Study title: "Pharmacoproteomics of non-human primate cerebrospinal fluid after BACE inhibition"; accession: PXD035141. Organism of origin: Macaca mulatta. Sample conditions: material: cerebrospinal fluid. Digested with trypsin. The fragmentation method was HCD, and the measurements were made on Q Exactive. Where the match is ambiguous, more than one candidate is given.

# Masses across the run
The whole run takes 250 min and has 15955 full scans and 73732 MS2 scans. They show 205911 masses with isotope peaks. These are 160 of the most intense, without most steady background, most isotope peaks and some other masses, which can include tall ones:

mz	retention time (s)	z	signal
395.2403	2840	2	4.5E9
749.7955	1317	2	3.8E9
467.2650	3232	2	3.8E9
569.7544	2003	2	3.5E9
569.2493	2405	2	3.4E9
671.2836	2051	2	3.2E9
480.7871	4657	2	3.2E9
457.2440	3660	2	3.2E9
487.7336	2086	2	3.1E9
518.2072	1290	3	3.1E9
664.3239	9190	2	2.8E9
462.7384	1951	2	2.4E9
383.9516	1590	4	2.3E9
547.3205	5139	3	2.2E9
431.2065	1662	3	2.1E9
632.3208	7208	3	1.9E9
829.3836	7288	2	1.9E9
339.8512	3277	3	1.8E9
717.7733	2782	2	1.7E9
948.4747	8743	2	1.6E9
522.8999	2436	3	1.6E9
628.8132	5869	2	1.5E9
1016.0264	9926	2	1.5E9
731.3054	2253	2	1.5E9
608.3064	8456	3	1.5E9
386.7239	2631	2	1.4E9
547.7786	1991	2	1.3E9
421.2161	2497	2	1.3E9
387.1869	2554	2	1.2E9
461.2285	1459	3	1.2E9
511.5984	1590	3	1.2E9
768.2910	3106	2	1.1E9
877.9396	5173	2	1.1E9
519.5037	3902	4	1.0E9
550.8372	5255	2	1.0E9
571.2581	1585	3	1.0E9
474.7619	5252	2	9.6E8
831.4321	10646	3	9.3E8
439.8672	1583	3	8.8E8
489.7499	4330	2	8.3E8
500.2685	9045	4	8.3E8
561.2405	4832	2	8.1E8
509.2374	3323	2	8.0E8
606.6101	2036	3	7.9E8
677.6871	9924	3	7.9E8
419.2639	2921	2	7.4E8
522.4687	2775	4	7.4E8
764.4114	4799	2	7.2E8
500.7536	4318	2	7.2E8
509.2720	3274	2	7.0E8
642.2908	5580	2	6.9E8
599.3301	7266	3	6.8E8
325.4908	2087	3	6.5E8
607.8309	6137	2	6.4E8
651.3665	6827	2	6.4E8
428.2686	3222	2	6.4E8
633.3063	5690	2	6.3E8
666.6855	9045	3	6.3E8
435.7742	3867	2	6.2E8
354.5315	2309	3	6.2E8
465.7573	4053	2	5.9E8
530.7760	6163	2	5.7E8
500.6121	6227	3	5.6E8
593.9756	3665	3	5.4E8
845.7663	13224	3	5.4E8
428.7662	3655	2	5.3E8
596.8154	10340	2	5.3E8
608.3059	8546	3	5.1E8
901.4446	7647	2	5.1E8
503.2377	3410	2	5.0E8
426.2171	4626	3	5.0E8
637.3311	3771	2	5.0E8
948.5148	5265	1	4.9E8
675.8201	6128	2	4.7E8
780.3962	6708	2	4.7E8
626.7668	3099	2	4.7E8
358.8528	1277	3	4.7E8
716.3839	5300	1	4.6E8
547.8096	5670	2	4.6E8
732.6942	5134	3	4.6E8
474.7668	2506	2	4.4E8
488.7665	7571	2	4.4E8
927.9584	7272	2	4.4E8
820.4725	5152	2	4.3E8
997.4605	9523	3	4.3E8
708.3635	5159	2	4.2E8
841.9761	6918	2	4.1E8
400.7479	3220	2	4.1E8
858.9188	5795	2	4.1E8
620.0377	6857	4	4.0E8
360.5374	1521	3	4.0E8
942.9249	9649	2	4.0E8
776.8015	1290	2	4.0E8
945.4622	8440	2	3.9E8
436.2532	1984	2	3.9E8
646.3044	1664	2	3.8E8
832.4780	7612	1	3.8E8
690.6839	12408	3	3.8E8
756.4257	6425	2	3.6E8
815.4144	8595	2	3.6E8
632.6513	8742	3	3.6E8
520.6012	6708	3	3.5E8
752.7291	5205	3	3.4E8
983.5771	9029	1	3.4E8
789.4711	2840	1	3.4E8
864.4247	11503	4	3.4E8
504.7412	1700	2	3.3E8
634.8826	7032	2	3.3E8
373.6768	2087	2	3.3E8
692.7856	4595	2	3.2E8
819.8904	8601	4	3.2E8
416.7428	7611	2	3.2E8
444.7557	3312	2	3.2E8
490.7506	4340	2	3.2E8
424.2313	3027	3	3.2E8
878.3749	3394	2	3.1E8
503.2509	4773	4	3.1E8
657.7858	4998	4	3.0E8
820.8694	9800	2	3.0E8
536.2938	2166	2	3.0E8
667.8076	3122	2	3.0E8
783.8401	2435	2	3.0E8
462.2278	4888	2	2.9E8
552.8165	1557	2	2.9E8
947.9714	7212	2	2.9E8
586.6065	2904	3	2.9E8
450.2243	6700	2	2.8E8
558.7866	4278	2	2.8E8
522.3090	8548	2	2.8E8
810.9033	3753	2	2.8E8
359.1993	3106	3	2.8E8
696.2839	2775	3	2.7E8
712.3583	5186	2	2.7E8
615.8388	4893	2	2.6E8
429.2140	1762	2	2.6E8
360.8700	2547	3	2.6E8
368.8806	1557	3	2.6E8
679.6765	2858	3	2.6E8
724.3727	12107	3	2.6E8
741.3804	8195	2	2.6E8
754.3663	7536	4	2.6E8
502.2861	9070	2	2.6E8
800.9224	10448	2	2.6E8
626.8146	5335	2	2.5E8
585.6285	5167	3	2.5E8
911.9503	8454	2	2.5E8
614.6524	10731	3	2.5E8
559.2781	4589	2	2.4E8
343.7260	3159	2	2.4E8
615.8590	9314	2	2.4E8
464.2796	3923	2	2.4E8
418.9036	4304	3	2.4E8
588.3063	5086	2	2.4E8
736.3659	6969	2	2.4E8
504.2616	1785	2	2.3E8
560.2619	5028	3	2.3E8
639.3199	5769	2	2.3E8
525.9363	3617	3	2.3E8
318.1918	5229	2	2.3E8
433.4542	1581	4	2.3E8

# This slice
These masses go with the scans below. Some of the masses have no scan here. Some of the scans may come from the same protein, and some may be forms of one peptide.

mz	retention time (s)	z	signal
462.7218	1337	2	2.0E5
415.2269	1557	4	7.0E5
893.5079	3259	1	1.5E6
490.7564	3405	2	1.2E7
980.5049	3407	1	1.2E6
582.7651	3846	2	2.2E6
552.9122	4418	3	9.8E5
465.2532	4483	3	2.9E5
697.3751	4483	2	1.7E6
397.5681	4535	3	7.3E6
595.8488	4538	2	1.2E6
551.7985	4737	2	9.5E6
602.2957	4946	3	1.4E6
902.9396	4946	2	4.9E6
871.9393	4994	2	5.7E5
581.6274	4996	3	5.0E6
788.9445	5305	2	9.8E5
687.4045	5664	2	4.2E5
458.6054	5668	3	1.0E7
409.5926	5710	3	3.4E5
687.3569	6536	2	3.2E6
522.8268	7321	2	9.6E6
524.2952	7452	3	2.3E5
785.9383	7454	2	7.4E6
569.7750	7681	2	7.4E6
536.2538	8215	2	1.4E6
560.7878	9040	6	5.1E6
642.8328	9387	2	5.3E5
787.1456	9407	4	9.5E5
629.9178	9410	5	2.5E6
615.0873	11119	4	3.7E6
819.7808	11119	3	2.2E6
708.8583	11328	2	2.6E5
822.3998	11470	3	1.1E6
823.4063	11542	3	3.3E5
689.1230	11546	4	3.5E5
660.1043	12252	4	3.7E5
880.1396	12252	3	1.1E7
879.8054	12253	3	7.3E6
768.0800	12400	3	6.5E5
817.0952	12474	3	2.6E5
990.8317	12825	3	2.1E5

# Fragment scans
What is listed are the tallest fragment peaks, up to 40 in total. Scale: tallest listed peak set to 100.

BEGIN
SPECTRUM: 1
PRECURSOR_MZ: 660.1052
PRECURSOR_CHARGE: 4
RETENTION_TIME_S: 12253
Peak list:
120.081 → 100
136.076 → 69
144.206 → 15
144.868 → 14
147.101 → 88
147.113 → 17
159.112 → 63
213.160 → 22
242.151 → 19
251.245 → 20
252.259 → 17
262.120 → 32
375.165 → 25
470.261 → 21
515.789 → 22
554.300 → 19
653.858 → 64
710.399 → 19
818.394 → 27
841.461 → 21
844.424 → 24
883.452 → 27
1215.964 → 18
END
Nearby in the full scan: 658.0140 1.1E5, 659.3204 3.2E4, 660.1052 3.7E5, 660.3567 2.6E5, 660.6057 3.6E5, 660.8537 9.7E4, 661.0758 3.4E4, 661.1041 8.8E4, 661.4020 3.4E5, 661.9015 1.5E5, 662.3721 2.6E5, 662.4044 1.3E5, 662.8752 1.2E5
Possible identities: {"LQDIPYNIFNLPNLVELSVGHNK": "high, 90%"}
Annotated peaks: 120.081 imm F, 136.076 imm Y, 147.113 y1, 213.160 internal-LV, 242.151 b2, 262.120 internal-FN, 375.165 internal-PYN, 470.261 b4, 554.300 y5, 653.858 y12++, 710.399 y13++, 844.424 b7, 883.452 y8

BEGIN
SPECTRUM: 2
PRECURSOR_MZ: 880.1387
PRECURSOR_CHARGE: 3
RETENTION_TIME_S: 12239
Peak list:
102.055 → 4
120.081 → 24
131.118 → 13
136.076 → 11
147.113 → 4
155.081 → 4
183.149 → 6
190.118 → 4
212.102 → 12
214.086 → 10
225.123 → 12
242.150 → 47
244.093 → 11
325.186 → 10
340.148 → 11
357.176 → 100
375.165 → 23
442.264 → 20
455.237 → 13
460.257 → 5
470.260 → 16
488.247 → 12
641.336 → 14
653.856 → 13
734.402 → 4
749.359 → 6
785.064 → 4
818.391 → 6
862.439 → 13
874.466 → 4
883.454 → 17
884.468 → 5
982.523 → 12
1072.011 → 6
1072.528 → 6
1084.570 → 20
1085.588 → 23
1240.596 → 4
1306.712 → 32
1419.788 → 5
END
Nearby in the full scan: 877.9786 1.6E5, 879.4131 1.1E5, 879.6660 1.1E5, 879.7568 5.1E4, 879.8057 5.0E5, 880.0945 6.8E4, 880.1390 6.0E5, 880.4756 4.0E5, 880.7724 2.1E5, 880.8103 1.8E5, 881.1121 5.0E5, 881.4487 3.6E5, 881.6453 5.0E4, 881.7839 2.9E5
Possible identities: {"LQDIPYNIFNLPNLVELSVGHNK selected as M+1": "high, 90%"}
Annotated peaks: 102.055 imm E, 120.081 imm F, 136.076 imm Y, 147.113 y1, 212.102 internal-PN, 225.123 b2-NH3, 242.150 b2, 244.093 internal-QD, 325.186 internal-NLP, 340.148 b3-NH3, 357.176 b3, 375.165 internal-PYN, 442.264 a4, 455.237 y4, 470.260 b4, 488.247 internal-IPYN, 641.336 y6, 653.856 y12++, 749.359 internal-PYNIFN, 883.454 y8, 982.523 y9, 1084.570 y19++, 1306.712 y12, 1419.788 y13

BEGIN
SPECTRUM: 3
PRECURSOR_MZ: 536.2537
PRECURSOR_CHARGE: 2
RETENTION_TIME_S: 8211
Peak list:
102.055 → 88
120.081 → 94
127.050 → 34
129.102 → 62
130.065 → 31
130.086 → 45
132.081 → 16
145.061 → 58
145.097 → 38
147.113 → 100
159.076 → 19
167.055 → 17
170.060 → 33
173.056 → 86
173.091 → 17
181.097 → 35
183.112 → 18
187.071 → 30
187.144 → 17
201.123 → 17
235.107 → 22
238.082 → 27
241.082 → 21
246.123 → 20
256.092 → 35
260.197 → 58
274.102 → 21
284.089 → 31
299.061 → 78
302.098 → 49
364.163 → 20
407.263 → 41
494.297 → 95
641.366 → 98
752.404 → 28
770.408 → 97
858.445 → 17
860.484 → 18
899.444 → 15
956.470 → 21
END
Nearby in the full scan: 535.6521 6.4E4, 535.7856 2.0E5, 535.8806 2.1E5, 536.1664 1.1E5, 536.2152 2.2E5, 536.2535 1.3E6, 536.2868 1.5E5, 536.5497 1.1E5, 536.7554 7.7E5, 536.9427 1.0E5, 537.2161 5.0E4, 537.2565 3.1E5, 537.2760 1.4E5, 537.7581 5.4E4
Possible identities: {"N(+0.98)GEEFSFLK": "very high, 99%"}
Annotated peaks: 102.055 imm E, 120.081 imm F, 129.102 y1-H2O, 130.086 y1-NH3, 145.061 a2, 147.113 y1, 159.076 internal-GE-CO, 173.056 b2, 187.071 internal-GE, 235.107 internal-FS, 260.197 y2, 274.102 a3, 284.089 b3-H2O, 302.098 b3, 407.263 y3, 494.297 y4, 641.366 y5, 752.404 y6-H2O, 770.408 y6, 899.444 y7, 956.470 y8

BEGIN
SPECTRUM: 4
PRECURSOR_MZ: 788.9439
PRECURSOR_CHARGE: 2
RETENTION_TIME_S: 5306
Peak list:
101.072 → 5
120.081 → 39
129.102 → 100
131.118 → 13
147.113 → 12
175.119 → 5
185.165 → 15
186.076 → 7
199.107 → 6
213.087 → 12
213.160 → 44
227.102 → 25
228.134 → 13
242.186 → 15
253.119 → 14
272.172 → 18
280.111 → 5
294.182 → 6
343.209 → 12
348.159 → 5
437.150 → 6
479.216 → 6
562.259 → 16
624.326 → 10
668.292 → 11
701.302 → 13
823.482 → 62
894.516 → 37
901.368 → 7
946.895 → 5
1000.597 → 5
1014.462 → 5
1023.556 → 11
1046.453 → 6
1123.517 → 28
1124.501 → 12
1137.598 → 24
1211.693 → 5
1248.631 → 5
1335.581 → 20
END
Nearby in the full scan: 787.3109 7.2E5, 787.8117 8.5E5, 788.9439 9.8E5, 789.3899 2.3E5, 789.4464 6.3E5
Possible identities: {"VLVQNEAPLQAAAPR": "very high, 99%"}
Annotated peaks: 101.072 imm Q, 175.119 y1, 185.165 a2, 213.160 b2, 272.172 y2, 343.209 y3, 624.326 y12-H2O++, 823.482 y8, 894.516 y9, 1023.556 y10, 1137.598 y11, 1248.631 y12-NH3

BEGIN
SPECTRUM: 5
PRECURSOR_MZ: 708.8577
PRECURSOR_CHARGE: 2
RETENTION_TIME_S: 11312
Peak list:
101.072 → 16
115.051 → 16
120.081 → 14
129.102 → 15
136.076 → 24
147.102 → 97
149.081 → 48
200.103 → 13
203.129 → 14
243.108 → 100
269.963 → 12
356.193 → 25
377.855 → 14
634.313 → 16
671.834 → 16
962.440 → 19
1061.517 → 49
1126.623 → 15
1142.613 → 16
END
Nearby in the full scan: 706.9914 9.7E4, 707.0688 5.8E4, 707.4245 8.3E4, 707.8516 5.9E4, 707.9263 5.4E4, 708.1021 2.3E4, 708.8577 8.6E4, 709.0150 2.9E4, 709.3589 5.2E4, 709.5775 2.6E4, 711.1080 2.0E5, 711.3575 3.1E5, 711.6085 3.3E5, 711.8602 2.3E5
Possible identities: {"(+43.01)-AQLVEEWANSVK": "very low, 35%"}
Annotated peaks: 101.072 imm Q, 115.051 b1, 129.102 y1-H2O, 243.108 b2, 356.193 b3, 962.440 y8, 1061.517 y9

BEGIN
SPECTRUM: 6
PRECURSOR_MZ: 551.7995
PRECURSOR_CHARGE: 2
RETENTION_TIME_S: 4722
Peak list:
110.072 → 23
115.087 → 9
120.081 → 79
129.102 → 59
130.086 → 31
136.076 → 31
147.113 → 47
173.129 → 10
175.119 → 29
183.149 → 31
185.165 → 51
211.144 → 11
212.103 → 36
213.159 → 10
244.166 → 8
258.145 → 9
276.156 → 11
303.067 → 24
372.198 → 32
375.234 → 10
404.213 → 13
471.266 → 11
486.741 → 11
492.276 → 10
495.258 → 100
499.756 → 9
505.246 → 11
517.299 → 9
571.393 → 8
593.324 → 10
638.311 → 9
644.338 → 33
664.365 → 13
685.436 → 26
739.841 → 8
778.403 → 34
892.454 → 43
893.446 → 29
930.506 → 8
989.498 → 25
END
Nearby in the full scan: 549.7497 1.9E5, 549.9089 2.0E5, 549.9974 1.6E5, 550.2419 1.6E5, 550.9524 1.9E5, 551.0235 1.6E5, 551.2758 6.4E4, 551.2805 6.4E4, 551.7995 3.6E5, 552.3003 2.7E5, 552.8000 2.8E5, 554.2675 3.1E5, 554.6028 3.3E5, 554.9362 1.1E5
Possible identities: {"LPNNFLQEK": "very high, 99%"}
Annotated peaks: 120.081 imm F, 129.102 y1-H2O, 130.086 y1-NH3, 147.113 y1, 183.149 a2, 211.144 b2, 212.103 internal-PN, 258.145 y2-H2O, 276.156 y2, 404.213 y3, 486.741 y8-NH3++, 495.258 y8++, 517.299 y4, 664.365 y5, 778.403 y6, 892.454 y7, 989.498 y8

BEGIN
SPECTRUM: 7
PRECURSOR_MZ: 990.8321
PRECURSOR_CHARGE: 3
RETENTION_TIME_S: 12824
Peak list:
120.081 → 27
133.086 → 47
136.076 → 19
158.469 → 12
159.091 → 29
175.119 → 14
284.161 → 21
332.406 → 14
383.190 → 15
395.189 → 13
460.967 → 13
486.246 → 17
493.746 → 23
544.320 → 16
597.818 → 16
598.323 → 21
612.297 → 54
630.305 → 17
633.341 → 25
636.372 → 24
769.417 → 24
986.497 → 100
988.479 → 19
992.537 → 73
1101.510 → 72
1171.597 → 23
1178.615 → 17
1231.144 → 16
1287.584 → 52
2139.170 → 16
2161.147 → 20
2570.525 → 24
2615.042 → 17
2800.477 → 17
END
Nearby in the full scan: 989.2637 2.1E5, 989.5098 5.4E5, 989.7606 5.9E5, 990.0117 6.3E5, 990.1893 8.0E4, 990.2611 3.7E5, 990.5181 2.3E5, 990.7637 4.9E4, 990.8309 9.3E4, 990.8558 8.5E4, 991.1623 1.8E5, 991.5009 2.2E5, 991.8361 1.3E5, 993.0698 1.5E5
Possible identities: {"TSLAEGAPPGTLVAIFSAWDPDTEQLQR": "low, 60%"}
Annotated peaks: 120.081 imm F, 159.091 imm W, 175.119 y1, 284.161 b3-H2O, 493.746 y8++, 544.320 y4, 612.297 b7-H2O, 630.305 b7, 986.497 y8, 1101.510 y9, 1287.584 y10

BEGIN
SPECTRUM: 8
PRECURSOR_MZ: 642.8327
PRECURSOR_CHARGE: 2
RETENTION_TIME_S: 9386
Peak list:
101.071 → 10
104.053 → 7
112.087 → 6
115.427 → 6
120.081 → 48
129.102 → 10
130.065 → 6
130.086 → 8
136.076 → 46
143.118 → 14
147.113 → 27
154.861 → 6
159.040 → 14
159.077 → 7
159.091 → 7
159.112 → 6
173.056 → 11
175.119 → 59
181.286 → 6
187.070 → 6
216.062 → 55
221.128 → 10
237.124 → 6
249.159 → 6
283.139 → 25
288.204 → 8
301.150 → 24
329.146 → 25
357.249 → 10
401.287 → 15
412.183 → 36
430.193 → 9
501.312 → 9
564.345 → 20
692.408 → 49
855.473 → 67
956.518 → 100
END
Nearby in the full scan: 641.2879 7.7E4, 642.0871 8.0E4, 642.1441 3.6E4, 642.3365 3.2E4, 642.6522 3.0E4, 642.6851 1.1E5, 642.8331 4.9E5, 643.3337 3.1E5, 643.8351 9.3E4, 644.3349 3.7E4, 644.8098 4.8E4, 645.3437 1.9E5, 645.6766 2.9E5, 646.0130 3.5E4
Possible identities: {"(+43.01)-DGLTYQYLIR": "high, 90%"}
Annotated peaks: 101.071 imm Q, 112.087 imm R-NH3, 136.076 imm Y, 159.040 b1, 175.119 y1, 216.062 b2, 288.204 y2, 301.150 a3, 329.146 b3, 401.287 y3, 412.183 b4-H2O, 430.193 b4, 564.345 y4, 692.408 y5, 855.473 y6, 956.518 y7

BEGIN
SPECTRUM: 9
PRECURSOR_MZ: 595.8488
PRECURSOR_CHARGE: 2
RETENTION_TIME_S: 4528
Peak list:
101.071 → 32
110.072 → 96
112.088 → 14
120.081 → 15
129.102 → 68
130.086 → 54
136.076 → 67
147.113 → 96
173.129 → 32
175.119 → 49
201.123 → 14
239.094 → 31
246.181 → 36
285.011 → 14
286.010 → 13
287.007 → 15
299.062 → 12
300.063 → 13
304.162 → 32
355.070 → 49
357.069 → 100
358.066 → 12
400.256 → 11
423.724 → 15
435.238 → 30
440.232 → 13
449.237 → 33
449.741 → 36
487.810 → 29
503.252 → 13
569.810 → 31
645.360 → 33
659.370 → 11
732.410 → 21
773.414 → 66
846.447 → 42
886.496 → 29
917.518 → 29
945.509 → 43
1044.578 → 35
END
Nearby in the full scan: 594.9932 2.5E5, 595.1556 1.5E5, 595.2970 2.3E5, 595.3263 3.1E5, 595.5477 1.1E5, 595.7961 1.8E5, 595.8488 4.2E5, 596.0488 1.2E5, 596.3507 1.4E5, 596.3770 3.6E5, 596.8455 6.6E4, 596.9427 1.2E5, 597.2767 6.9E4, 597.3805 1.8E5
Possible identities: {"TDRFLVNVVK": "very high, 99%"}
Annotated peaks: 112.088 imm R-NH3, 120.081 imm F, 129.102 y1-H2O, 130.086 y1-NH3, 147.113 y1, 246.181 y2, 423.724 b7++, 487.810 y8++, 732.410 b6, 846.447 b7, 917.518 a8, 945.509 b8, 1044.578 b9

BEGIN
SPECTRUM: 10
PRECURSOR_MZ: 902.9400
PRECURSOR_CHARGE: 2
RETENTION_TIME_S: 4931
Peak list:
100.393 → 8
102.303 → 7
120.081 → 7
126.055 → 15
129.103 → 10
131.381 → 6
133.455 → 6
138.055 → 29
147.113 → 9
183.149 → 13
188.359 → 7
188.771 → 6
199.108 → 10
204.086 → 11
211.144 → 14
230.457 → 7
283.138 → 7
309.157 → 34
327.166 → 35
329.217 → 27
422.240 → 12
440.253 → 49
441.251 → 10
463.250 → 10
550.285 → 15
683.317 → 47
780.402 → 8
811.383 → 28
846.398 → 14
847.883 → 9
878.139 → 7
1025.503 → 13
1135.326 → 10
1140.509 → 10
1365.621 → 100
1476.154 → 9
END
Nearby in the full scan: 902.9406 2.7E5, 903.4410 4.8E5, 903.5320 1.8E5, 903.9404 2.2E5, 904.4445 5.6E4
Possible identities: {"LPTQPQDVDNFSSTQK": "very high, 99%"}
Annotated peaks: 120.081 imm F, 129.103 y1-H2O, 147.113 y1, 183.149 a2, 199.108 internal-PT, 211.144 b2, 309.157 internal-PTQ-H2O, 327.166 internal-PTQ, 422.240 b4-H2O, 440.253 b4, 463.250 y4, 550.285 y5, 683.317 y12++, 780.402 b7, 811.383 y7, 846.398 y15++, 1025.503 y9, 1140.509 y10, 1365.621 y12

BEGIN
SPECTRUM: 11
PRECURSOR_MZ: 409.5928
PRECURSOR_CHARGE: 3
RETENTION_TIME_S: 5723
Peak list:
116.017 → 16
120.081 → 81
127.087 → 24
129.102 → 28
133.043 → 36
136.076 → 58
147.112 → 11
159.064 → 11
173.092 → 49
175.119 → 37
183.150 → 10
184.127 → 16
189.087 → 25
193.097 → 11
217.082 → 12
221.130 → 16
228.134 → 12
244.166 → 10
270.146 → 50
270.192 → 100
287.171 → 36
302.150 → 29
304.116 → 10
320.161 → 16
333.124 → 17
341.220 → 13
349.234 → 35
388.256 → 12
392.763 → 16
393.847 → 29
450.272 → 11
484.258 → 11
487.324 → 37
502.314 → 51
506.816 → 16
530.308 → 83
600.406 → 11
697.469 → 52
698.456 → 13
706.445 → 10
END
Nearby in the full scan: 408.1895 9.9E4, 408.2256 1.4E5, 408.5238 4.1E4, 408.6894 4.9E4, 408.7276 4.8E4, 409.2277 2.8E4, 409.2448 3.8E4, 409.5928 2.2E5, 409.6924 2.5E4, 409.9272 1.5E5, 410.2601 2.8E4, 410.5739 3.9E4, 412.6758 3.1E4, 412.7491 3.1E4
Possible identities: {"RLPYPLVQIK": "very high, 99%"}
Annotated peaks: 127.087 b2-NH3++, 129.102 y1-H2O, 136.076 imm Y, 147.112 y1, 175.119 b3-H2O++, 184.127 b3++, 228.134 internal-VQ, 244.166 y4++, 270.192 b2, 341.220 internal-LVQ, 349.234 y6++, 388.256 y3, 487.324 y4, 502.314 a4, 530.308 b4, 600.406 y5

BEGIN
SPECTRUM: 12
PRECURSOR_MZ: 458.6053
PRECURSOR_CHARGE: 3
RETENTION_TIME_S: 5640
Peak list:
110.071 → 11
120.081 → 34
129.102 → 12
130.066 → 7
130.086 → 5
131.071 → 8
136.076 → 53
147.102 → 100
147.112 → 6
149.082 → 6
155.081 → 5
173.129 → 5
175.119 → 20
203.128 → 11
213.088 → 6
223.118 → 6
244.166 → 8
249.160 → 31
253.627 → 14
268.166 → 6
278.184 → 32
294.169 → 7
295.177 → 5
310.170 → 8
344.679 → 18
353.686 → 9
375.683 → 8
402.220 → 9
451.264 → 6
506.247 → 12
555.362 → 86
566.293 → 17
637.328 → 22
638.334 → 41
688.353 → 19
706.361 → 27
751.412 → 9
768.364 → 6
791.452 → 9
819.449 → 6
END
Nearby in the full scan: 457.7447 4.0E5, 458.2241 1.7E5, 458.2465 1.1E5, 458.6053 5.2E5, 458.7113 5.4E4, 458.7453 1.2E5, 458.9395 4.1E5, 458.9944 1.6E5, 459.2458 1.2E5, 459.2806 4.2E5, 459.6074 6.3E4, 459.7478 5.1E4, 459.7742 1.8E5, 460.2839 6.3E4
Possible identities: {"RHPDLSIPGLLR": "very high, 99%"}
Annotated peaks: 110.071 imm H, 175.119 y1, 253.627 b4++, 268.166 internal-IPG, 278.184 y5++, 294.169 b2, 310.170 b5++, 344.679 b6-H2O++, 353.686 b6++, 506.247 b4, 555.362 y5, 688.353 b6-H2O, 706.361 b6, 791.452 a7, 819.449 b7

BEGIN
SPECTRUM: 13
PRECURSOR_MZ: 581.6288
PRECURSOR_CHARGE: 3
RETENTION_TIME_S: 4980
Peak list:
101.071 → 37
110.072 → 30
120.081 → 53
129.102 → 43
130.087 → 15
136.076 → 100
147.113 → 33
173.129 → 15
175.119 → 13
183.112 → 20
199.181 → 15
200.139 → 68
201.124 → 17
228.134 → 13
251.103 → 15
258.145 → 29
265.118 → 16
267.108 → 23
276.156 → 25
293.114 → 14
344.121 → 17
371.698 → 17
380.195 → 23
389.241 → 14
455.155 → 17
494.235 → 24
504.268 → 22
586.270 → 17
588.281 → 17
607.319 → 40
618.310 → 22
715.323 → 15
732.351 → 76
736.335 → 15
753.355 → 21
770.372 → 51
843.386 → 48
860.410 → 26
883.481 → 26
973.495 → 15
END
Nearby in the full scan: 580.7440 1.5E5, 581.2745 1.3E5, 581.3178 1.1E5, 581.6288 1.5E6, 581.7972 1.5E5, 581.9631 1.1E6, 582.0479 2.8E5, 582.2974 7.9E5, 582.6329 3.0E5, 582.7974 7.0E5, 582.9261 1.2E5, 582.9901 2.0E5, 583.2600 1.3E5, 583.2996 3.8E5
Possible identities: {"NLEHLYLQNNDIEK": "very high, 99%"}
Annotated peaks: 101.071 imm Q, 110.072 imm H, 129.102 y1-H2O, 130.087 y1-NH3, 136.076 imm Y, 147.113 y1, 200.139 a2, 228.134 b2, 258.145 y2-H2O, 267.108 internal-EH, 276.156 y2, 344.121 internal-NND, 380.195 internal-LEH, 389.241 y3, 494.235 b4, 504.268 y4, 607.319 b5, 618.310 y5, 715.323 y6-NH3, 732.351 y6, 753.355 b6-NH3, 843.386 y7-NH3, 860.410 y7, 973.495 y8

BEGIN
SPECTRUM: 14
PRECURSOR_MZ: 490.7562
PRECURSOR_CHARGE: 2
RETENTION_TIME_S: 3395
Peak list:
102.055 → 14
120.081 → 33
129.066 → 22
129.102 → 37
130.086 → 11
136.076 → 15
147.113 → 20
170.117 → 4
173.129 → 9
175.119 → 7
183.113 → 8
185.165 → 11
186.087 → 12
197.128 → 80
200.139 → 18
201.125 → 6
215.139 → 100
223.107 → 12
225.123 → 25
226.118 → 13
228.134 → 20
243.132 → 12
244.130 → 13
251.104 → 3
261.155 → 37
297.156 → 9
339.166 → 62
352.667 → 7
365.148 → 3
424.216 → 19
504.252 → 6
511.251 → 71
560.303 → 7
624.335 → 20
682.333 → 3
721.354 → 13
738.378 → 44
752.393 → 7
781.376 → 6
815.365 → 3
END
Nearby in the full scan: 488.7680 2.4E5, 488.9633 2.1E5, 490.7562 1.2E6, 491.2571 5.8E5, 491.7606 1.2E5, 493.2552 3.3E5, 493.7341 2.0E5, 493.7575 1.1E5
Possible identities: {"EINLSYNK": "very high, 99%"}
Annotated peaks: 102.055 a1, 129.102 y1-H2O, 130.086 y1-NH3, 136.076 imm Y, 147.113 y1, 173.129 internal-LS-CO, 183.113 internal-LS-H2O, 200.139 internal-IN-CO, 201.125 internal-LS, 215.139 a2, 223.107 internal-SY-CO, 225.123 b2-H2O, 228.134 internal-IN, 243.132 b2, 244.130 y2-NH3, 251.104 internal-SY, 261.155 y2, 339.166 b3-H2O, 365.148 internal-SYN, 424.216 y3, 511.251 y4, 624.335 y5, 721.354 y6-NH3, 738.378 y6

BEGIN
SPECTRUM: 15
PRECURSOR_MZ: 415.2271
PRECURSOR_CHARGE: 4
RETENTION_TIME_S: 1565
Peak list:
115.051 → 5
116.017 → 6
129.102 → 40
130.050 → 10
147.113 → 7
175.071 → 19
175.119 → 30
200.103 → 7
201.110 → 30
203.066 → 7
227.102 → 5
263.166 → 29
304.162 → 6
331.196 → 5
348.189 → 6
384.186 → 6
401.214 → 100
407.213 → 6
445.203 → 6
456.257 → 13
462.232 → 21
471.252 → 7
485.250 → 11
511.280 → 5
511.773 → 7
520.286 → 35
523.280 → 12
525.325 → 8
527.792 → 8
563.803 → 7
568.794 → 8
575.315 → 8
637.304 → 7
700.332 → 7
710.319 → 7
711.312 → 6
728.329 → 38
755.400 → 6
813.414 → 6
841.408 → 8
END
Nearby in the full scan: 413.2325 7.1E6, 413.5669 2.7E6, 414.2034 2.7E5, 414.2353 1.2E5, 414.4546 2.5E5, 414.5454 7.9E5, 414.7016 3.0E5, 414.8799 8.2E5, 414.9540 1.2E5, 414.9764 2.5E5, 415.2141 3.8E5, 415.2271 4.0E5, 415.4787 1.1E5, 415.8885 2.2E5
Possible identities: {"KIPERGQC(+57.02)IINSNK selected as M+1": "high, 90%"}
Annotated peaks: 129.102 y1-H2O, 147.113 y1, 348.189 y3, 445.203 y4-NH3, 462.232 y4, 485.250 b8++, 575.315 y5

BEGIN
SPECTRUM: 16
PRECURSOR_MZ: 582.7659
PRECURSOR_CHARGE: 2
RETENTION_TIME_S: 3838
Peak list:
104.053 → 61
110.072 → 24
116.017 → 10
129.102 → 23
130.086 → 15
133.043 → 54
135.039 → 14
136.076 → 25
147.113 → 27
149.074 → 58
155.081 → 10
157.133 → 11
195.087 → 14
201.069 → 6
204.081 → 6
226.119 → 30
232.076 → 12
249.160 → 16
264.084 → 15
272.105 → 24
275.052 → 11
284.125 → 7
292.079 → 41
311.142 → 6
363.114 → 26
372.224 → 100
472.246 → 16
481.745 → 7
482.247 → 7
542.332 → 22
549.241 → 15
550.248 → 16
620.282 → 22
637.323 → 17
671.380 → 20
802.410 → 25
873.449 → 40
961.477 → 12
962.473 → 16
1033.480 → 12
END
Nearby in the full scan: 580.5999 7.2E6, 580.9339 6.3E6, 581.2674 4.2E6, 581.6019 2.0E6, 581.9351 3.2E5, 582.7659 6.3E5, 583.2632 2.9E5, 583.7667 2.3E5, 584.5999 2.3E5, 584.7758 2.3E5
Possible identities: {"MC(+57.02)AMEGLPQK": "very high, 99%"}
Annotated peaks: 104.053 imm M, 129.102 y1-H2O, 130.086 y1-NH3, 133.043 imm C(cam), 147.113 y1, 204.081 internal-C(+57.02)A-CO, 226.119 internal-PQ, 232.076 internal-C(+57.02)A, 264.084 a2, 292.079 b2, 363.114 b3, 372.224 y3, 542.332 y5, 671.380 y6, 802.410 y7, 873.449 y8, 1033.480 y9

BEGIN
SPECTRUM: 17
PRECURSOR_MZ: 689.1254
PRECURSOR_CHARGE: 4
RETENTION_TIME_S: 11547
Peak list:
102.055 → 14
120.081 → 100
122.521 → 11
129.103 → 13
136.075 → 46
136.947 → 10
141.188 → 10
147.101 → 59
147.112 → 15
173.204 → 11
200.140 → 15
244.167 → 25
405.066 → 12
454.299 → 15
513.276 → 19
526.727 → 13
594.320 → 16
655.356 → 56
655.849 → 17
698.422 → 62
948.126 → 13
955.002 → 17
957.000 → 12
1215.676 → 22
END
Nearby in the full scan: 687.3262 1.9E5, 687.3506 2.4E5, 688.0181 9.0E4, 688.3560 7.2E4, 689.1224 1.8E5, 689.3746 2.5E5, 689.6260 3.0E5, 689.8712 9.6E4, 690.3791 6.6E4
Possible identities: {"LPNLLQLHLEHNNLEEFPFPLPK selected as M+1": "very low, 35%", "LPN(+0.98)LLQLHLEHNNLEEFPFPLPK": "very low, 10%", "LPNLLQLHLEHNN(+0.98)LEEFPFPLPK": "very low, 5%", "LPNLLQLHLEHN(+0.98)NLEEFPFPLPK": "very low, 5%"}
Annotated peaks (best match): 102.055 imm E, 120.081 imm F, 129.103 y1-H2O, 147.112 y1, 244.167 y2, 454.299 y4, 698.422 y6

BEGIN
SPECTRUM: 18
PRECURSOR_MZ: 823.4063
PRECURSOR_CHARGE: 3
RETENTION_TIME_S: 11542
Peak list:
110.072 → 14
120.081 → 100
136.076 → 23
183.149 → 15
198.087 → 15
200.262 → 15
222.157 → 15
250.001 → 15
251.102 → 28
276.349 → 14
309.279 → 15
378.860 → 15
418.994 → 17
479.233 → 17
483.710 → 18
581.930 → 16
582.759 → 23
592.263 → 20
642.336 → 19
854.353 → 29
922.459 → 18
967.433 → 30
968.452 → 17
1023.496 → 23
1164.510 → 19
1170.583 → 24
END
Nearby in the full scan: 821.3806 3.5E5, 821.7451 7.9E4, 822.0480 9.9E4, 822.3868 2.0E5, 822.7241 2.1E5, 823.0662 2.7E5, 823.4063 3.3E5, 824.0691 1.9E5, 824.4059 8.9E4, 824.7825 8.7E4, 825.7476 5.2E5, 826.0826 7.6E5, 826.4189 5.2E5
Possible identities: {"HELTDEELQSLFTNFTNAVEK selected as M+3": "high, 90%"}
Annotated peaks: 110.072 imm H, 120.081 imm F, 582.759 b10-H2O++, 642.336 y11++, 854.353 b7, 922.459 y8, 967.433 b8, 1023.496 y9, 1164.510 b10-H2O, 1170.583 y10

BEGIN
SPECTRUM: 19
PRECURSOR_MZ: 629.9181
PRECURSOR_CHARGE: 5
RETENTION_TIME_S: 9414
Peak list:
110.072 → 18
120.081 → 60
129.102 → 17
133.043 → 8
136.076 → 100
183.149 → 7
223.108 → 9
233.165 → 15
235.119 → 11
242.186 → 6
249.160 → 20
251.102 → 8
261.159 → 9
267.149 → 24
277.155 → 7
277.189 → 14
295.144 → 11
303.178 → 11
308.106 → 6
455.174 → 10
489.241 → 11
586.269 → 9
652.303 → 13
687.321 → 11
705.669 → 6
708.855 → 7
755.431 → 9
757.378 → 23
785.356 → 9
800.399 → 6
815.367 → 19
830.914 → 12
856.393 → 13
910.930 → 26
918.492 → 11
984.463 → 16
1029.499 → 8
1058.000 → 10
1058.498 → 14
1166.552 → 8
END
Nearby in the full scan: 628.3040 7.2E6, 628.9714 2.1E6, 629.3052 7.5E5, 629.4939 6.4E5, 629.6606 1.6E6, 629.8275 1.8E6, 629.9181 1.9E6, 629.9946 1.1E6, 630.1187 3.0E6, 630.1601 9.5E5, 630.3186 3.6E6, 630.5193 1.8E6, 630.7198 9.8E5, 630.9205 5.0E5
Possible identities: {"LKEPISSYIFFC(+57.02)FPHIHTIYYGEQR": "very high, 99%"}
Annotated peaks: 110.072 imm H, 120.081 imm F, 133.043 imm C(cam), 136.076 imm Y, 223.108 internal-SY-CO, 233.165 internal-IF-CO, 235.119 internal-PH, 242.186 b2, 249.160 internal-YI-CO, 251.102 internal-SY, 261.159 internal-IF, 267.149 internal-FF-CO, 277.155 internal-YI, 295.144 internal-FF, 303.178 y2, 308.106 internal-FC(+57.02), 455.174 internal-FFC(+57.02), 489.241 y4, 652.303 y5, 705.669 y16+++, 708.855 y11++, 755.431 b7, 757.378 y12++, 815.367 y6, 830.914 y13++, 910.930 y14++, 918.492 b8, 984.463 y15++, 1029.499 y8, 1058.000 y16++, 1058.498 y16++ isotope, 1166.552 y9

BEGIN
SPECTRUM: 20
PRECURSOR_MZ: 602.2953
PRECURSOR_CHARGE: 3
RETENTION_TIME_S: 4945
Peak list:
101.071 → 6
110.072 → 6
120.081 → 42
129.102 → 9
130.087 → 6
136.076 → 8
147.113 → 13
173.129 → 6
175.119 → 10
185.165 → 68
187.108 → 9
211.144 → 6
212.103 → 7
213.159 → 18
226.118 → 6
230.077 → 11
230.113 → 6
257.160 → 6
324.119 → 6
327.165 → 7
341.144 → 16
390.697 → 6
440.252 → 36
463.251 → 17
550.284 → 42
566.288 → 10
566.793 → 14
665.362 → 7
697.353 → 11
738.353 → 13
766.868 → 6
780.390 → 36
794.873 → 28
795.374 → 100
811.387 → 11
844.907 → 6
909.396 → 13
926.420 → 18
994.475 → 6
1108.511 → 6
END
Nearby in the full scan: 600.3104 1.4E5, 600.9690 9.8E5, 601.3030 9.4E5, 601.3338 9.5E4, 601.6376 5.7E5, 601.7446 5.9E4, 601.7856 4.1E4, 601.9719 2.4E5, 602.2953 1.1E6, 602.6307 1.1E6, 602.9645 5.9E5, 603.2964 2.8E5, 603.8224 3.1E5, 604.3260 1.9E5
Same neutral mass as scan 10, in a different charge state and at about the same time. The peaks in common include scan 10's b2, b4, b7, y1, y4, y5 and y7.
Possible identities: {"LPTQPQDVDNFSSTQK": "very high, 99%"}
Annotated peaks: 101.071 imm Q, 120.081 imm F, 129.102 y1-H2O, 130.087 y1-NH3, 147.113 y1, 211.144 b2, 212.103 internal-TQ-H2O, 226.118 internal-QP, 230.077 internal-DN, 230.113 internal-TQ, 257.160 y2-H2O, 327.165 internal-PTQ, 341.144 internal-PQD, 440.252 b4, 463.251 y4, 550.284 y5, 665.362 b6, 697.353 y6, 780.390 b7, 811.387 y7, 909.396 y8-NH3, 926.420 y8, 994.475 b9

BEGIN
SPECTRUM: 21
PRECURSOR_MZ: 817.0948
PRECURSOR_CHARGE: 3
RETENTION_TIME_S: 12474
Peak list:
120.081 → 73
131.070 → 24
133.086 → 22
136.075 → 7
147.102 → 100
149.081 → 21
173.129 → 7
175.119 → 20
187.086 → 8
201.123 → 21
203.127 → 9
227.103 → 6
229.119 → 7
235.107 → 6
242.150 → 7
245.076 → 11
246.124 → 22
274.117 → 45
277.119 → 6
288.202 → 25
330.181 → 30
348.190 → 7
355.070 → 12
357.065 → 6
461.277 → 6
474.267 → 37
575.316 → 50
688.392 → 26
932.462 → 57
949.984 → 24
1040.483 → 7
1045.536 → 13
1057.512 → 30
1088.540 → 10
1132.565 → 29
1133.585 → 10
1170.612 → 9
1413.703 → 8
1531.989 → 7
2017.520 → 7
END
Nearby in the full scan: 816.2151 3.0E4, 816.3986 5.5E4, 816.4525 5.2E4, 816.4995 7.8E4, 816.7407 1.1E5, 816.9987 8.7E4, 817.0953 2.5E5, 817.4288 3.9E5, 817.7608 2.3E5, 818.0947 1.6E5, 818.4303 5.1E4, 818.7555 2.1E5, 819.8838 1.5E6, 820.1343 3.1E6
Possible identities: {"FSILQQGGPELFSIDELTGEIR": "very high, 99%"}
Annotated peaks: 120.081 imm F, 173.129 internal-SI-CO, 175.119 y1, 201.123 internal-SI, 227.103 internal-PE, 229.119 y4-NH3++, 235.107 b2, 242.150 internal-LQ, 245.076 internal-DE, 288.202 y2, 330.181 b3-H2O, 348.190 b3, 461.277 b4, 474.267 y4, 575.316 y5, 688.392 y6, 932.462 y8, 1045.536 y9, 1057.512 b10, 1132.565 y10, 1170.612 b11

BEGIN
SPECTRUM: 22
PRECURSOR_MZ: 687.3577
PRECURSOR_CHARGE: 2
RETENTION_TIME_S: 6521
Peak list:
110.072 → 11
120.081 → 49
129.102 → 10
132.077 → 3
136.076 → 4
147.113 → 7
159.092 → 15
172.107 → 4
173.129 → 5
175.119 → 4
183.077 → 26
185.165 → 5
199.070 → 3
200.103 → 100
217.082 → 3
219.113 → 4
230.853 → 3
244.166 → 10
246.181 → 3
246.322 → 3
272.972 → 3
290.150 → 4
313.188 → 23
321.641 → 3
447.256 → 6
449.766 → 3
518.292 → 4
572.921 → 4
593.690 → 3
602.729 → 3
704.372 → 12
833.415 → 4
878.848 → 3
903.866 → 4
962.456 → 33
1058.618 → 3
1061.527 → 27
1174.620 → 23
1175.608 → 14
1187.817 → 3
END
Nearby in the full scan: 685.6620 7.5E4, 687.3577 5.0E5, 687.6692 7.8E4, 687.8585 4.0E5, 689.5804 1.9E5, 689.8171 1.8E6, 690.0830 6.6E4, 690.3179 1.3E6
Possible identities: {"AQLVEEWANSVK": "very high, 99%"}
Annotated peaks: 129.102 y1-H2O, 147.113 y1, 159.092 imm W, 172.107 a2, 183.077 b2-NH3, 200.103 b2, 246.181 y2, 313.188 b3, 447.256 y4, 518.292 y5, 704.372 y6, 833.415 y7, 962.456 y8, 1061.527 y9, 1174.620 y10

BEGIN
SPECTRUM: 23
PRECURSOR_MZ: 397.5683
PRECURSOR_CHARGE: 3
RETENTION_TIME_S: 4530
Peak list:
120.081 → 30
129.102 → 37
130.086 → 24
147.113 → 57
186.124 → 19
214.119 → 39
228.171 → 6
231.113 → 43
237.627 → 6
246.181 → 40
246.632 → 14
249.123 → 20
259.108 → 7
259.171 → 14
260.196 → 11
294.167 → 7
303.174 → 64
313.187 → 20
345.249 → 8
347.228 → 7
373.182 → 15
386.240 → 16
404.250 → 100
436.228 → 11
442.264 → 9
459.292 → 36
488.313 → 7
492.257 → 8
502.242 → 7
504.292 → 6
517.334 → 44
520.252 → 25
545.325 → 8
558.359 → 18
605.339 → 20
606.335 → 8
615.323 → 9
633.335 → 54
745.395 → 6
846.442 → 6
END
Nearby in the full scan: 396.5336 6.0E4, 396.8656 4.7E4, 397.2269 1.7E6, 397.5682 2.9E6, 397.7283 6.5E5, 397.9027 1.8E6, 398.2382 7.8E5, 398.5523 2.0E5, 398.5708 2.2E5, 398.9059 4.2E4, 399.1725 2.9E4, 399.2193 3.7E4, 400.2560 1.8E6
Same neutral mass as scan 9, at another charge and at about the same time. Recurring here: scan 9's b7, y1 and y2.
Possible identities: {"TDRFLVNVVK": "very high, 99%"}
Annotated peaks: 120.081 imm F, 129.102 y1-H2O, 130.086 y1-NH3, 147.113 y1, 228.171 y2-H2O, 246.181 y2, 313.187 internal-VNV, 345.249 y3, 373.182 b3, 442.264 y4-NH3, 459.292 y4, 492.257 a4, 502.242 b4-H2O, 520.252 b4, 545.325 y9++, 558.359 y5, 605.339 a5, 615.323 b5-H2O, 633.335 b5, 846.442 b7

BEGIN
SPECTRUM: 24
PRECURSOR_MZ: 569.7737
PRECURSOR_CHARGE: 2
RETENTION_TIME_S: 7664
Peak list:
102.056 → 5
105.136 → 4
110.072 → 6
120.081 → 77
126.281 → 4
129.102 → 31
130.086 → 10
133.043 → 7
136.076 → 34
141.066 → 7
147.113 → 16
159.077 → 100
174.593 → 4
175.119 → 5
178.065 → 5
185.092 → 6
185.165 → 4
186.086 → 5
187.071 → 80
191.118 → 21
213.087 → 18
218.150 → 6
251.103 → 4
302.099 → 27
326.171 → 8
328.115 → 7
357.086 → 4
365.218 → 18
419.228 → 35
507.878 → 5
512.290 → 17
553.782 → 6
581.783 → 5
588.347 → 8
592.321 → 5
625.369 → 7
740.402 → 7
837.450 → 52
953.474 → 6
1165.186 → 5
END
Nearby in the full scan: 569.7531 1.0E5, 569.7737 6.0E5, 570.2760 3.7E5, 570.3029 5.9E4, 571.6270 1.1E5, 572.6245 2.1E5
Possible identities: {"DADPDIFFAK": "very high, 99%"}
Annotated peaks: 120.081 imm F, 129.102 y1-H2O, 130.086 y1-NH3, 147.113 y1, 159.077 a2, 185.092 internal-DP-CO, 187.071 b2, 213.087 internal-DP, 218.150 y2, 302.099 b3, 326.171 internal-PDI, 328.115 internal-DPD, 365.218 y3, 419.228 y7++, 512.290 y4, 625.369 y5, 740.402 y6, 837.450 y7

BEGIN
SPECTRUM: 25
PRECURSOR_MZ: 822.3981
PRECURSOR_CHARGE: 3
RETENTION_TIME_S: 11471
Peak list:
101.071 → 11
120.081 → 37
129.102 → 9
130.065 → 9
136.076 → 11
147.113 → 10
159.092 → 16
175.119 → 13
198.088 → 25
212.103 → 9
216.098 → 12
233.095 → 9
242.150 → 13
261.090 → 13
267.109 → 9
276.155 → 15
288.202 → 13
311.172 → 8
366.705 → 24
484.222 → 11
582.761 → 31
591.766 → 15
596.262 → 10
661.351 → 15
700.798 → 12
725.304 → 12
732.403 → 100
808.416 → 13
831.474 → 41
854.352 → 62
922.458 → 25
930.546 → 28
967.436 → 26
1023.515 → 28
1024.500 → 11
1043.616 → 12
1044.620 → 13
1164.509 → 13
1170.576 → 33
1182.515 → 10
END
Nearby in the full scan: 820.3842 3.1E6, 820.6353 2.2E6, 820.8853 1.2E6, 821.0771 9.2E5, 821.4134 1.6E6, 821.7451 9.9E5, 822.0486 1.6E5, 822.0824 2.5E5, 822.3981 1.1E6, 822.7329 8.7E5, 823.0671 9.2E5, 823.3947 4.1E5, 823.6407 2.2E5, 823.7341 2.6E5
Possible identities: {"HELTDEELQSLFTNFTNAVEK": "very high, 99%"}
Annotated peaks: 101.071 imm Q, 120.081 imm F, 129.102 y1-H2O, 147.113 y1, 198.088 internal-QS-H2O, 216.098 internal-QS, 242.150 internal-LQ, 267.109 b2, 276.155 y2, 484.222 b8++, 582.761 b10-H2O++, 591.766 b10++, 596.262 b5, 661.351 y6, 725.304 b6, 808.416 y7, 854.352 b7, 922.458 y8, 967.436 b8, 1023.515 y9, 1164.509 b10-H2O, 1170.576 y10, 1182.515 b10

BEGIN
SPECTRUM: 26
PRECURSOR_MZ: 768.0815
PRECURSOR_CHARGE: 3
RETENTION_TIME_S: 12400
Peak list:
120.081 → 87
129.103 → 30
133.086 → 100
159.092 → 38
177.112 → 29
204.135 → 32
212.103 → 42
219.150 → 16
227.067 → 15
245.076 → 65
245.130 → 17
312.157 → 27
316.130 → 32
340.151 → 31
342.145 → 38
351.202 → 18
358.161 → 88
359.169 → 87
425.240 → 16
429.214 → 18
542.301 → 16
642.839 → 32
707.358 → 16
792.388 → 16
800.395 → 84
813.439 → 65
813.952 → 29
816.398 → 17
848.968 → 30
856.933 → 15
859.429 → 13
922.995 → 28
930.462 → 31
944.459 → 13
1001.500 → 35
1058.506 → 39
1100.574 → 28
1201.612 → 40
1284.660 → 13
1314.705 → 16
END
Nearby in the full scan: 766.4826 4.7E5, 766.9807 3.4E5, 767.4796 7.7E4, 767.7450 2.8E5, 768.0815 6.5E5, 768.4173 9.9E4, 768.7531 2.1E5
Possible identities: {"NPFVFAPTLLTVAAHFEEVAK selected as M+1": "very high, 99%"}
Annotated peaks: 120.081 imm F, 129.103 y1-H2O, 212.103 b2, 340.151 internal-EEV-H2O, 342.145 b3-NH3, 358.161 internal-EEV, 359.169 b3, 813.439 y15++, 848.968 y16++, 859.429 y7, 930.462 y8, 1001.500 y9, 1100.574 y10, 1201.612 y11, 1314.705 y12

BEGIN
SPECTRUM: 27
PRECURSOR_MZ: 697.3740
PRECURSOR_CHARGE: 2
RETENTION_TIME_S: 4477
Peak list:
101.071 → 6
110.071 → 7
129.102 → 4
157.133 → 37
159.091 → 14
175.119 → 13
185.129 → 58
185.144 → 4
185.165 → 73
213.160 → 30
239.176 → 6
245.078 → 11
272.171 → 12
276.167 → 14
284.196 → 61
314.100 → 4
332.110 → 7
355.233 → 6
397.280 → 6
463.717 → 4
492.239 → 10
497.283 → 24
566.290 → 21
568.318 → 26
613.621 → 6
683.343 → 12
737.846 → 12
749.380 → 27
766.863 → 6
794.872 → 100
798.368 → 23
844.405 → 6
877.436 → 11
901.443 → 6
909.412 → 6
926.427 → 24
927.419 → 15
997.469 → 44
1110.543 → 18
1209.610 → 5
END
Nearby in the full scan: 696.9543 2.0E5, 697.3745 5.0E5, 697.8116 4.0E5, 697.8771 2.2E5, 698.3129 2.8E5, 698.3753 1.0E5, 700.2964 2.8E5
Possible identities: {"AIVLAQDDAPQPR": "very high, 99%"}
Annotated peaks: 101.071 imm Q, 157.133 a2, 175.119 y1, 185.129 b2, 185.165 internal-IV-CO, 213.160 internal-IV, 272.171 y2, 284.196 b3, 397.280 b4, 463.717 y8++, 497.283 y4, 568.318 y5, 683.343 y6, 798.368 y7, 909.412 y8-NH3, 926.427 y8, 997.469 y9, 1110.543 y10, 1209.610 y11
Probably co-isolated: DESWQGTVTDTR (2+), giving 245.078 b2, 276.167 y2, 332.110 b3, 492.239 y4, 749.380 y7, 877.436 y8

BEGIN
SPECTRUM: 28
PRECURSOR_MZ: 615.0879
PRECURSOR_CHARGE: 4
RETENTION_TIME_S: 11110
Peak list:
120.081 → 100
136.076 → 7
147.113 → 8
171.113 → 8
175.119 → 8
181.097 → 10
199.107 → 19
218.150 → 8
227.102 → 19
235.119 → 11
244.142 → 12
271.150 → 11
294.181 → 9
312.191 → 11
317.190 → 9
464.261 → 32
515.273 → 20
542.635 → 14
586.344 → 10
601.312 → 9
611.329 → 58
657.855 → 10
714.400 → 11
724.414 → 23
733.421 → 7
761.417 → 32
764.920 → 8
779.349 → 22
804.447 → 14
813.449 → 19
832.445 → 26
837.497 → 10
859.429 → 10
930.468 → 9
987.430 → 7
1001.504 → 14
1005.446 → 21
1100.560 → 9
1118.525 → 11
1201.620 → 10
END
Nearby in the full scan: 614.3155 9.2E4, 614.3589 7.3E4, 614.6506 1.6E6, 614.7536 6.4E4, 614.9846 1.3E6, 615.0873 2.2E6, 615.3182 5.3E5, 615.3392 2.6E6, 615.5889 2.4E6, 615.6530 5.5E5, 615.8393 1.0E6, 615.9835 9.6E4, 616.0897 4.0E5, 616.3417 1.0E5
Possible identities: {"RNPFVFAPTLLTVAAHFEEVAK": "very high, 99%"}
Annotated peaks: 120.081 imm F, 147.113 y1, 171.113 internal-VA, 181.097 internal-PT-H2O, 199.107 internal-PT, 218.150 y2, 271.150 b2, 294.181 internal-PTL-H2O, 312.191 internal-PTL, 515.273 b4, 542.635 y15+++, 601.312 y11++, 657.855 y12++, 714.400 y13++, 764.920 y14++, 804.447 y15-H2O++, 813.449 y15++, 832.445 b7, 859.429 y7, 930.468 y8, 1001.504 y9, 1201.620 y11
Probably co-isolated: HPYFYAPELLFFAAR (3+), giving 175.119 y1, 235.119 b2, 317.190 y3, 464.261 y4, 611.329 y5, 724.414 y6, 779.349 b6, 837.497 y7, 1005.446 b8, 1118.525 b9

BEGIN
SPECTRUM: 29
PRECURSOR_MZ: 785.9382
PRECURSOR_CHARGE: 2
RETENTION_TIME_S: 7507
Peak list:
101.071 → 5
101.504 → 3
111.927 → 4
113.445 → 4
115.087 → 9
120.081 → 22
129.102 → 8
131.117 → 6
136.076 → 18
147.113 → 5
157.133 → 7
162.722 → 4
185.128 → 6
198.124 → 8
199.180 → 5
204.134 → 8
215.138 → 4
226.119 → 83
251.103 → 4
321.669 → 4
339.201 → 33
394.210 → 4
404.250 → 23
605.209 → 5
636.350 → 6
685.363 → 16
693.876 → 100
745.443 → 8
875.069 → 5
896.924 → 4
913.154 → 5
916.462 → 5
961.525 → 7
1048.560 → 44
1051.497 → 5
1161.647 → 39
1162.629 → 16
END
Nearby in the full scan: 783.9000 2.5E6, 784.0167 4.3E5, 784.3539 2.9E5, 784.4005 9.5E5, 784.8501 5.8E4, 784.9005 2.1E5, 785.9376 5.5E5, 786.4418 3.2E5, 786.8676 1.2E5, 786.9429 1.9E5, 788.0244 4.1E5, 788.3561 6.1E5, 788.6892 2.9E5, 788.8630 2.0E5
Possible identities: {"IAPQLSSEELVSLGK": "very high, 99%"}
Annotated peaks: 101.071 imm Q, 129.102 y1-H2O, 147.113 y1, 157.133 a2, 185.128 b2, 198.124 internal-PQ-CO, 204.134 y2, 226.119 internal-PQ, 339.201 internal-PQL, 404.250 y4, 636.350 y12-H2O++, 685.363 y13-NH3++, 693.876 y13++, 745.443 y7, 961.525 y9, 1048.560 y10, 1161.647 y11

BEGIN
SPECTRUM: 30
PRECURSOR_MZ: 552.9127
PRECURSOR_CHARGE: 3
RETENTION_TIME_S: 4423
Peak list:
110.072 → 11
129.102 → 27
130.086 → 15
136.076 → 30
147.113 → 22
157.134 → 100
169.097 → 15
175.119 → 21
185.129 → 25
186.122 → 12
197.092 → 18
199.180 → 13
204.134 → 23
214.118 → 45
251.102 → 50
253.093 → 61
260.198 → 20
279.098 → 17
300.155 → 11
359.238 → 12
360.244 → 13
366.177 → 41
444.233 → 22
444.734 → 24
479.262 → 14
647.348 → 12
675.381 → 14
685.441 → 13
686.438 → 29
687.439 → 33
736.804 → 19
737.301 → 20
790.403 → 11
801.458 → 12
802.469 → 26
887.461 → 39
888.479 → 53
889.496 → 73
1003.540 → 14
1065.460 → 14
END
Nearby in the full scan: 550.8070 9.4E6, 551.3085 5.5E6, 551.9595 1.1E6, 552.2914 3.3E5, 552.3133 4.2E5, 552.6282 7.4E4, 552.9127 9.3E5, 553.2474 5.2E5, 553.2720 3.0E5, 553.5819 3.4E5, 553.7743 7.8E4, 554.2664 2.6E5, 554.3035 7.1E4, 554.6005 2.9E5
Possible identities: {"ALDYESC(+57.02)EHYELK": "high, 90%"}
Annotated peaks: 110.072 imm H, 129.102 y1-H2O, 130.086 y1-NH3, 136.076 imm Y, 147.113 y1, 157.134 a2, 185.129 b2, 260.198 y2, 300.155 b3, 736.804 y11++, 737.301 y11++ isotope, 1065.460 y8
Probably co-isolated: DHLISVTPDSIRDGK (3+), giving 204.134 y2, 253.093 b2, 366.177 b3, 479.262 b4, 675.381 y6, 790.403 y7, 887.461 y8

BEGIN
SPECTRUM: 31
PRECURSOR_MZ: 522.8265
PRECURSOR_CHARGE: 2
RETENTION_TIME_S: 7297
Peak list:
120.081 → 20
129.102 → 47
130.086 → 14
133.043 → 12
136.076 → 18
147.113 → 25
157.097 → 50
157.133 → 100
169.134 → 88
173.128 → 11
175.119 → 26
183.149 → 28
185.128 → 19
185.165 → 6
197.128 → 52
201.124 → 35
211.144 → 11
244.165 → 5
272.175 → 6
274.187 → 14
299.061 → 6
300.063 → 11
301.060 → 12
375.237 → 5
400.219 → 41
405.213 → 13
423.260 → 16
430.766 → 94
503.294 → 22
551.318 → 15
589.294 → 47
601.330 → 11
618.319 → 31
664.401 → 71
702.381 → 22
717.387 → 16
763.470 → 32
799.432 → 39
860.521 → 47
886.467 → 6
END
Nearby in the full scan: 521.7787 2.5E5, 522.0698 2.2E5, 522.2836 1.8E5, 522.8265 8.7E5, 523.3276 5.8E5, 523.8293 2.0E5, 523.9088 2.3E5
Possible identities: {"AIPVIQYLK": "very high, 99%"}
Annotated peaks: 129.102 y1-H2O, 130.086 y1-NH3, 136.076 imm Y, 147.113 y1, 157.133 a2, 185.128 b2, 405.213 internal-IQY, 423.260 y3, 430.766 y7++, 551.318 y4, 601.330 internal-PVIQY, 664.401 y5, 763.470 y6, 860.521 y7

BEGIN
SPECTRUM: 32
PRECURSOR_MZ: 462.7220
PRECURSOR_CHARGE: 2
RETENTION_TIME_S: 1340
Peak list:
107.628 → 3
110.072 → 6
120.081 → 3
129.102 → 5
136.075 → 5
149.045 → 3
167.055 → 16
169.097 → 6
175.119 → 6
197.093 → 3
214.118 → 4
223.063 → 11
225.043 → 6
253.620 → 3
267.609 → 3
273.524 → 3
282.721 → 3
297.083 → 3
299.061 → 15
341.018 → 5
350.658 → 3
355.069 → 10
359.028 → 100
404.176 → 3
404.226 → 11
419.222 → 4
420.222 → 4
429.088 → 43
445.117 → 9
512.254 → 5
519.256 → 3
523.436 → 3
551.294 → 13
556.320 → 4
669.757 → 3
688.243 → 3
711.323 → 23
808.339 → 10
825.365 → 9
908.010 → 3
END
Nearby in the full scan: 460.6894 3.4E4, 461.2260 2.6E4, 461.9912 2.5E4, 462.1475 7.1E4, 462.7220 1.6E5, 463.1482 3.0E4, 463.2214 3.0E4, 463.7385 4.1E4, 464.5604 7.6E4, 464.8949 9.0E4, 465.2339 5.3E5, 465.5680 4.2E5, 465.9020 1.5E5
Possible identities: {"VNC(+57.02)FQTR": "very high, 99%"}
Annotated peaks: 120.081 imm F, 175.119 y1, 197.093 b2-NH3, 214.118 b2, 404.176 y6-H2O++, 404.226 y3, 551.294 y4, 711.323 y5, 808.339 y6-NH3, 825.365 y6

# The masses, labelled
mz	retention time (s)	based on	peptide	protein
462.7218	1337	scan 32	VNC(+57.02)FQTR	AFM
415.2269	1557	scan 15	KIPERGQC(+57.02)IINSNK selected as M+1	AFM
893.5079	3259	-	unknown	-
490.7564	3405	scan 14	EINLSYNK	OMD
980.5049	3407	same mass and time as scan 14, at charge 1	EINLSYNK	OMD
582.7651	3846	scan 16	MC(+57.02)AMEGLPQK	AFM
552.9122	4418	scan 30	ALDYESC(+57.02)EHYELK	CDH15
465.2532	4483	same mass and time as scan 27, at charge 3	AIVLAQDDAPQPR	CDH15
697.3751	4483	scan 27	AIVLAQDDAPQPR	CDH15
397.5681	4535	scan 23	TDRFLVNVVK	AFM
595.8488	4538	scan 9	TDRFLVNVVK	AFM
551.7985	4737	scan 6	LPNNFLQEK	AFM
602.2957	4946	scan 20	LPTQPQDVDNFSSTQK	AFM
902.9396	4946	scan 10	LPTQPQDVDNFSSTQK	AFM
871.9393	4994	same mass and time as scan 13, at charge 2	NLEHLYLQNNDIEK	OMD
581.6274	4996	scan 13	NLEHLYLQNNDIEK	OMD
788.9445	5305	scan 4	VLVQNEAPLQAAAPR	CDH15
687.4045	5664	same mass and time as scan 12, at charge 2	RHPDLSIPGLLR	AFM
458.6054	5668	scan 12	RHPDLSIPGLLR	AFM
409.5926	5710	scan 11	RLPYPLVQIK	CDH15
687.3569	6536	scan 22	AQLVEEWANSVK	SERPINI1
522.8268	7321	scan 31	AIPVIQYLK	AFM
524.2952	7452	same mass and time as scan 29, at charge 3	IAPQLSSEELVSLGK	AFM
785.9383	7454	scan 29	IAPQLSSEELVSLGK	AFM
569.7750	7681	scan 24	DADPDIFFAK	AFM
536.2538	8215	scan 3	N(+0.98)GEEFSFLK	SERPINI1
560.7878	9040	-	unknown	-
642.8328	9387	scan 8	(+43.01)-DGLTYQYLIR	AFM
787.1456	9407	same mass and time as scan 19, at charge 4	LKEPISSYIFFC(+57.02)FPHIHTIYYGEQR	OMD
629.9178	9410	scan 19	LKEPISSYIFFC(+57.02)FPHIHTIYYGEQR	OMD
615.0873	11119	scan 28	RNPFVFAPTLLTVAAHFEEVAK	AFM
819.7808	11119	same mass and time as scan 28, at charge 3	RNPFVFAPTLLTVAAHFEEVAK	AFM
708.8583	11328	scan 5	(+43.01)-AQLVEEWANSVK (only a guess)	SERPINI1, if the peptide is right
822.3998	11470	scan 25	HELTDEELQSLFTNFTNAVEK	AFM
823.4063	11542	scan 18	HELTDEELQSLFTNFTNAVEK selected as M+3	AFM
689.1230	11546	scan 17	LPNLLQLHLEHNNLEEFPFPLPK selected as M+1 (only a guess)	OMD, if the peptide is right
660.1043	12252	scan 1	LQDIPYNIFNLPNLVELSVGHNK	OMD
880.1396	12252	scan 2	LQDIPYNIFNLPNLVELSVGHNK selected as M+1	OMD
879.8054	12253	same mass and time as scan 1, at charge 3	LQDIPYNIFNLPNLVELSVGHNK	OMD
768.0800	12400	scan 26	NPFVFAPTLLTVAAHFEEVAK selected as M+1	AFM
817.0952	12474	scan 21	FSILQQGGPELFSIDELTGEIR	CDH15
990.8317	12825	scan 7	TSLAEGAPPGTLVAIFSAWDPDTEQLQR (uncertain)	CDH15, if the peptide is right

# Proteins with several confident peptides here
- Scans 1, 2, 13, 14 and 19: 4 peptides of Osteomodulin (OMD, A0A5F7ZI43). These scans cover residues 135-142, 285-307, 317-330 and 358-382 of its 437 residues. Scan 17 may belong here too.
- Scans 3 and 22: 2 peptides of Neuroserpin (SERPINI1, F6V360). These scans cover residues 83-91 and 273-284 of its 410 residues. Scan 5 may belong here too.
- Scans 4, 11, 21, 27 and 30: 5 peptides of Cadherin-15 (CDH15, F7HB21). These scans cover residues 60-69, 191-212, 327-354 and 451-463 of its 737 residues. Scan 7 may belong here too.
- Scans 6, 8, 9, 10, 12, 15, 16, 18, 20, 23, 24, 25, 26, 28, 29, 31 and 32: 14 peptides of Afamin (AFM, A0A5F7ZHW4). These scans cover residues 22-37, 89-107, 169-190, 199-214, 306-319, 344-353, 361-372, 425-434, 438-452, 547-556 and 559-579 of its 607 residues.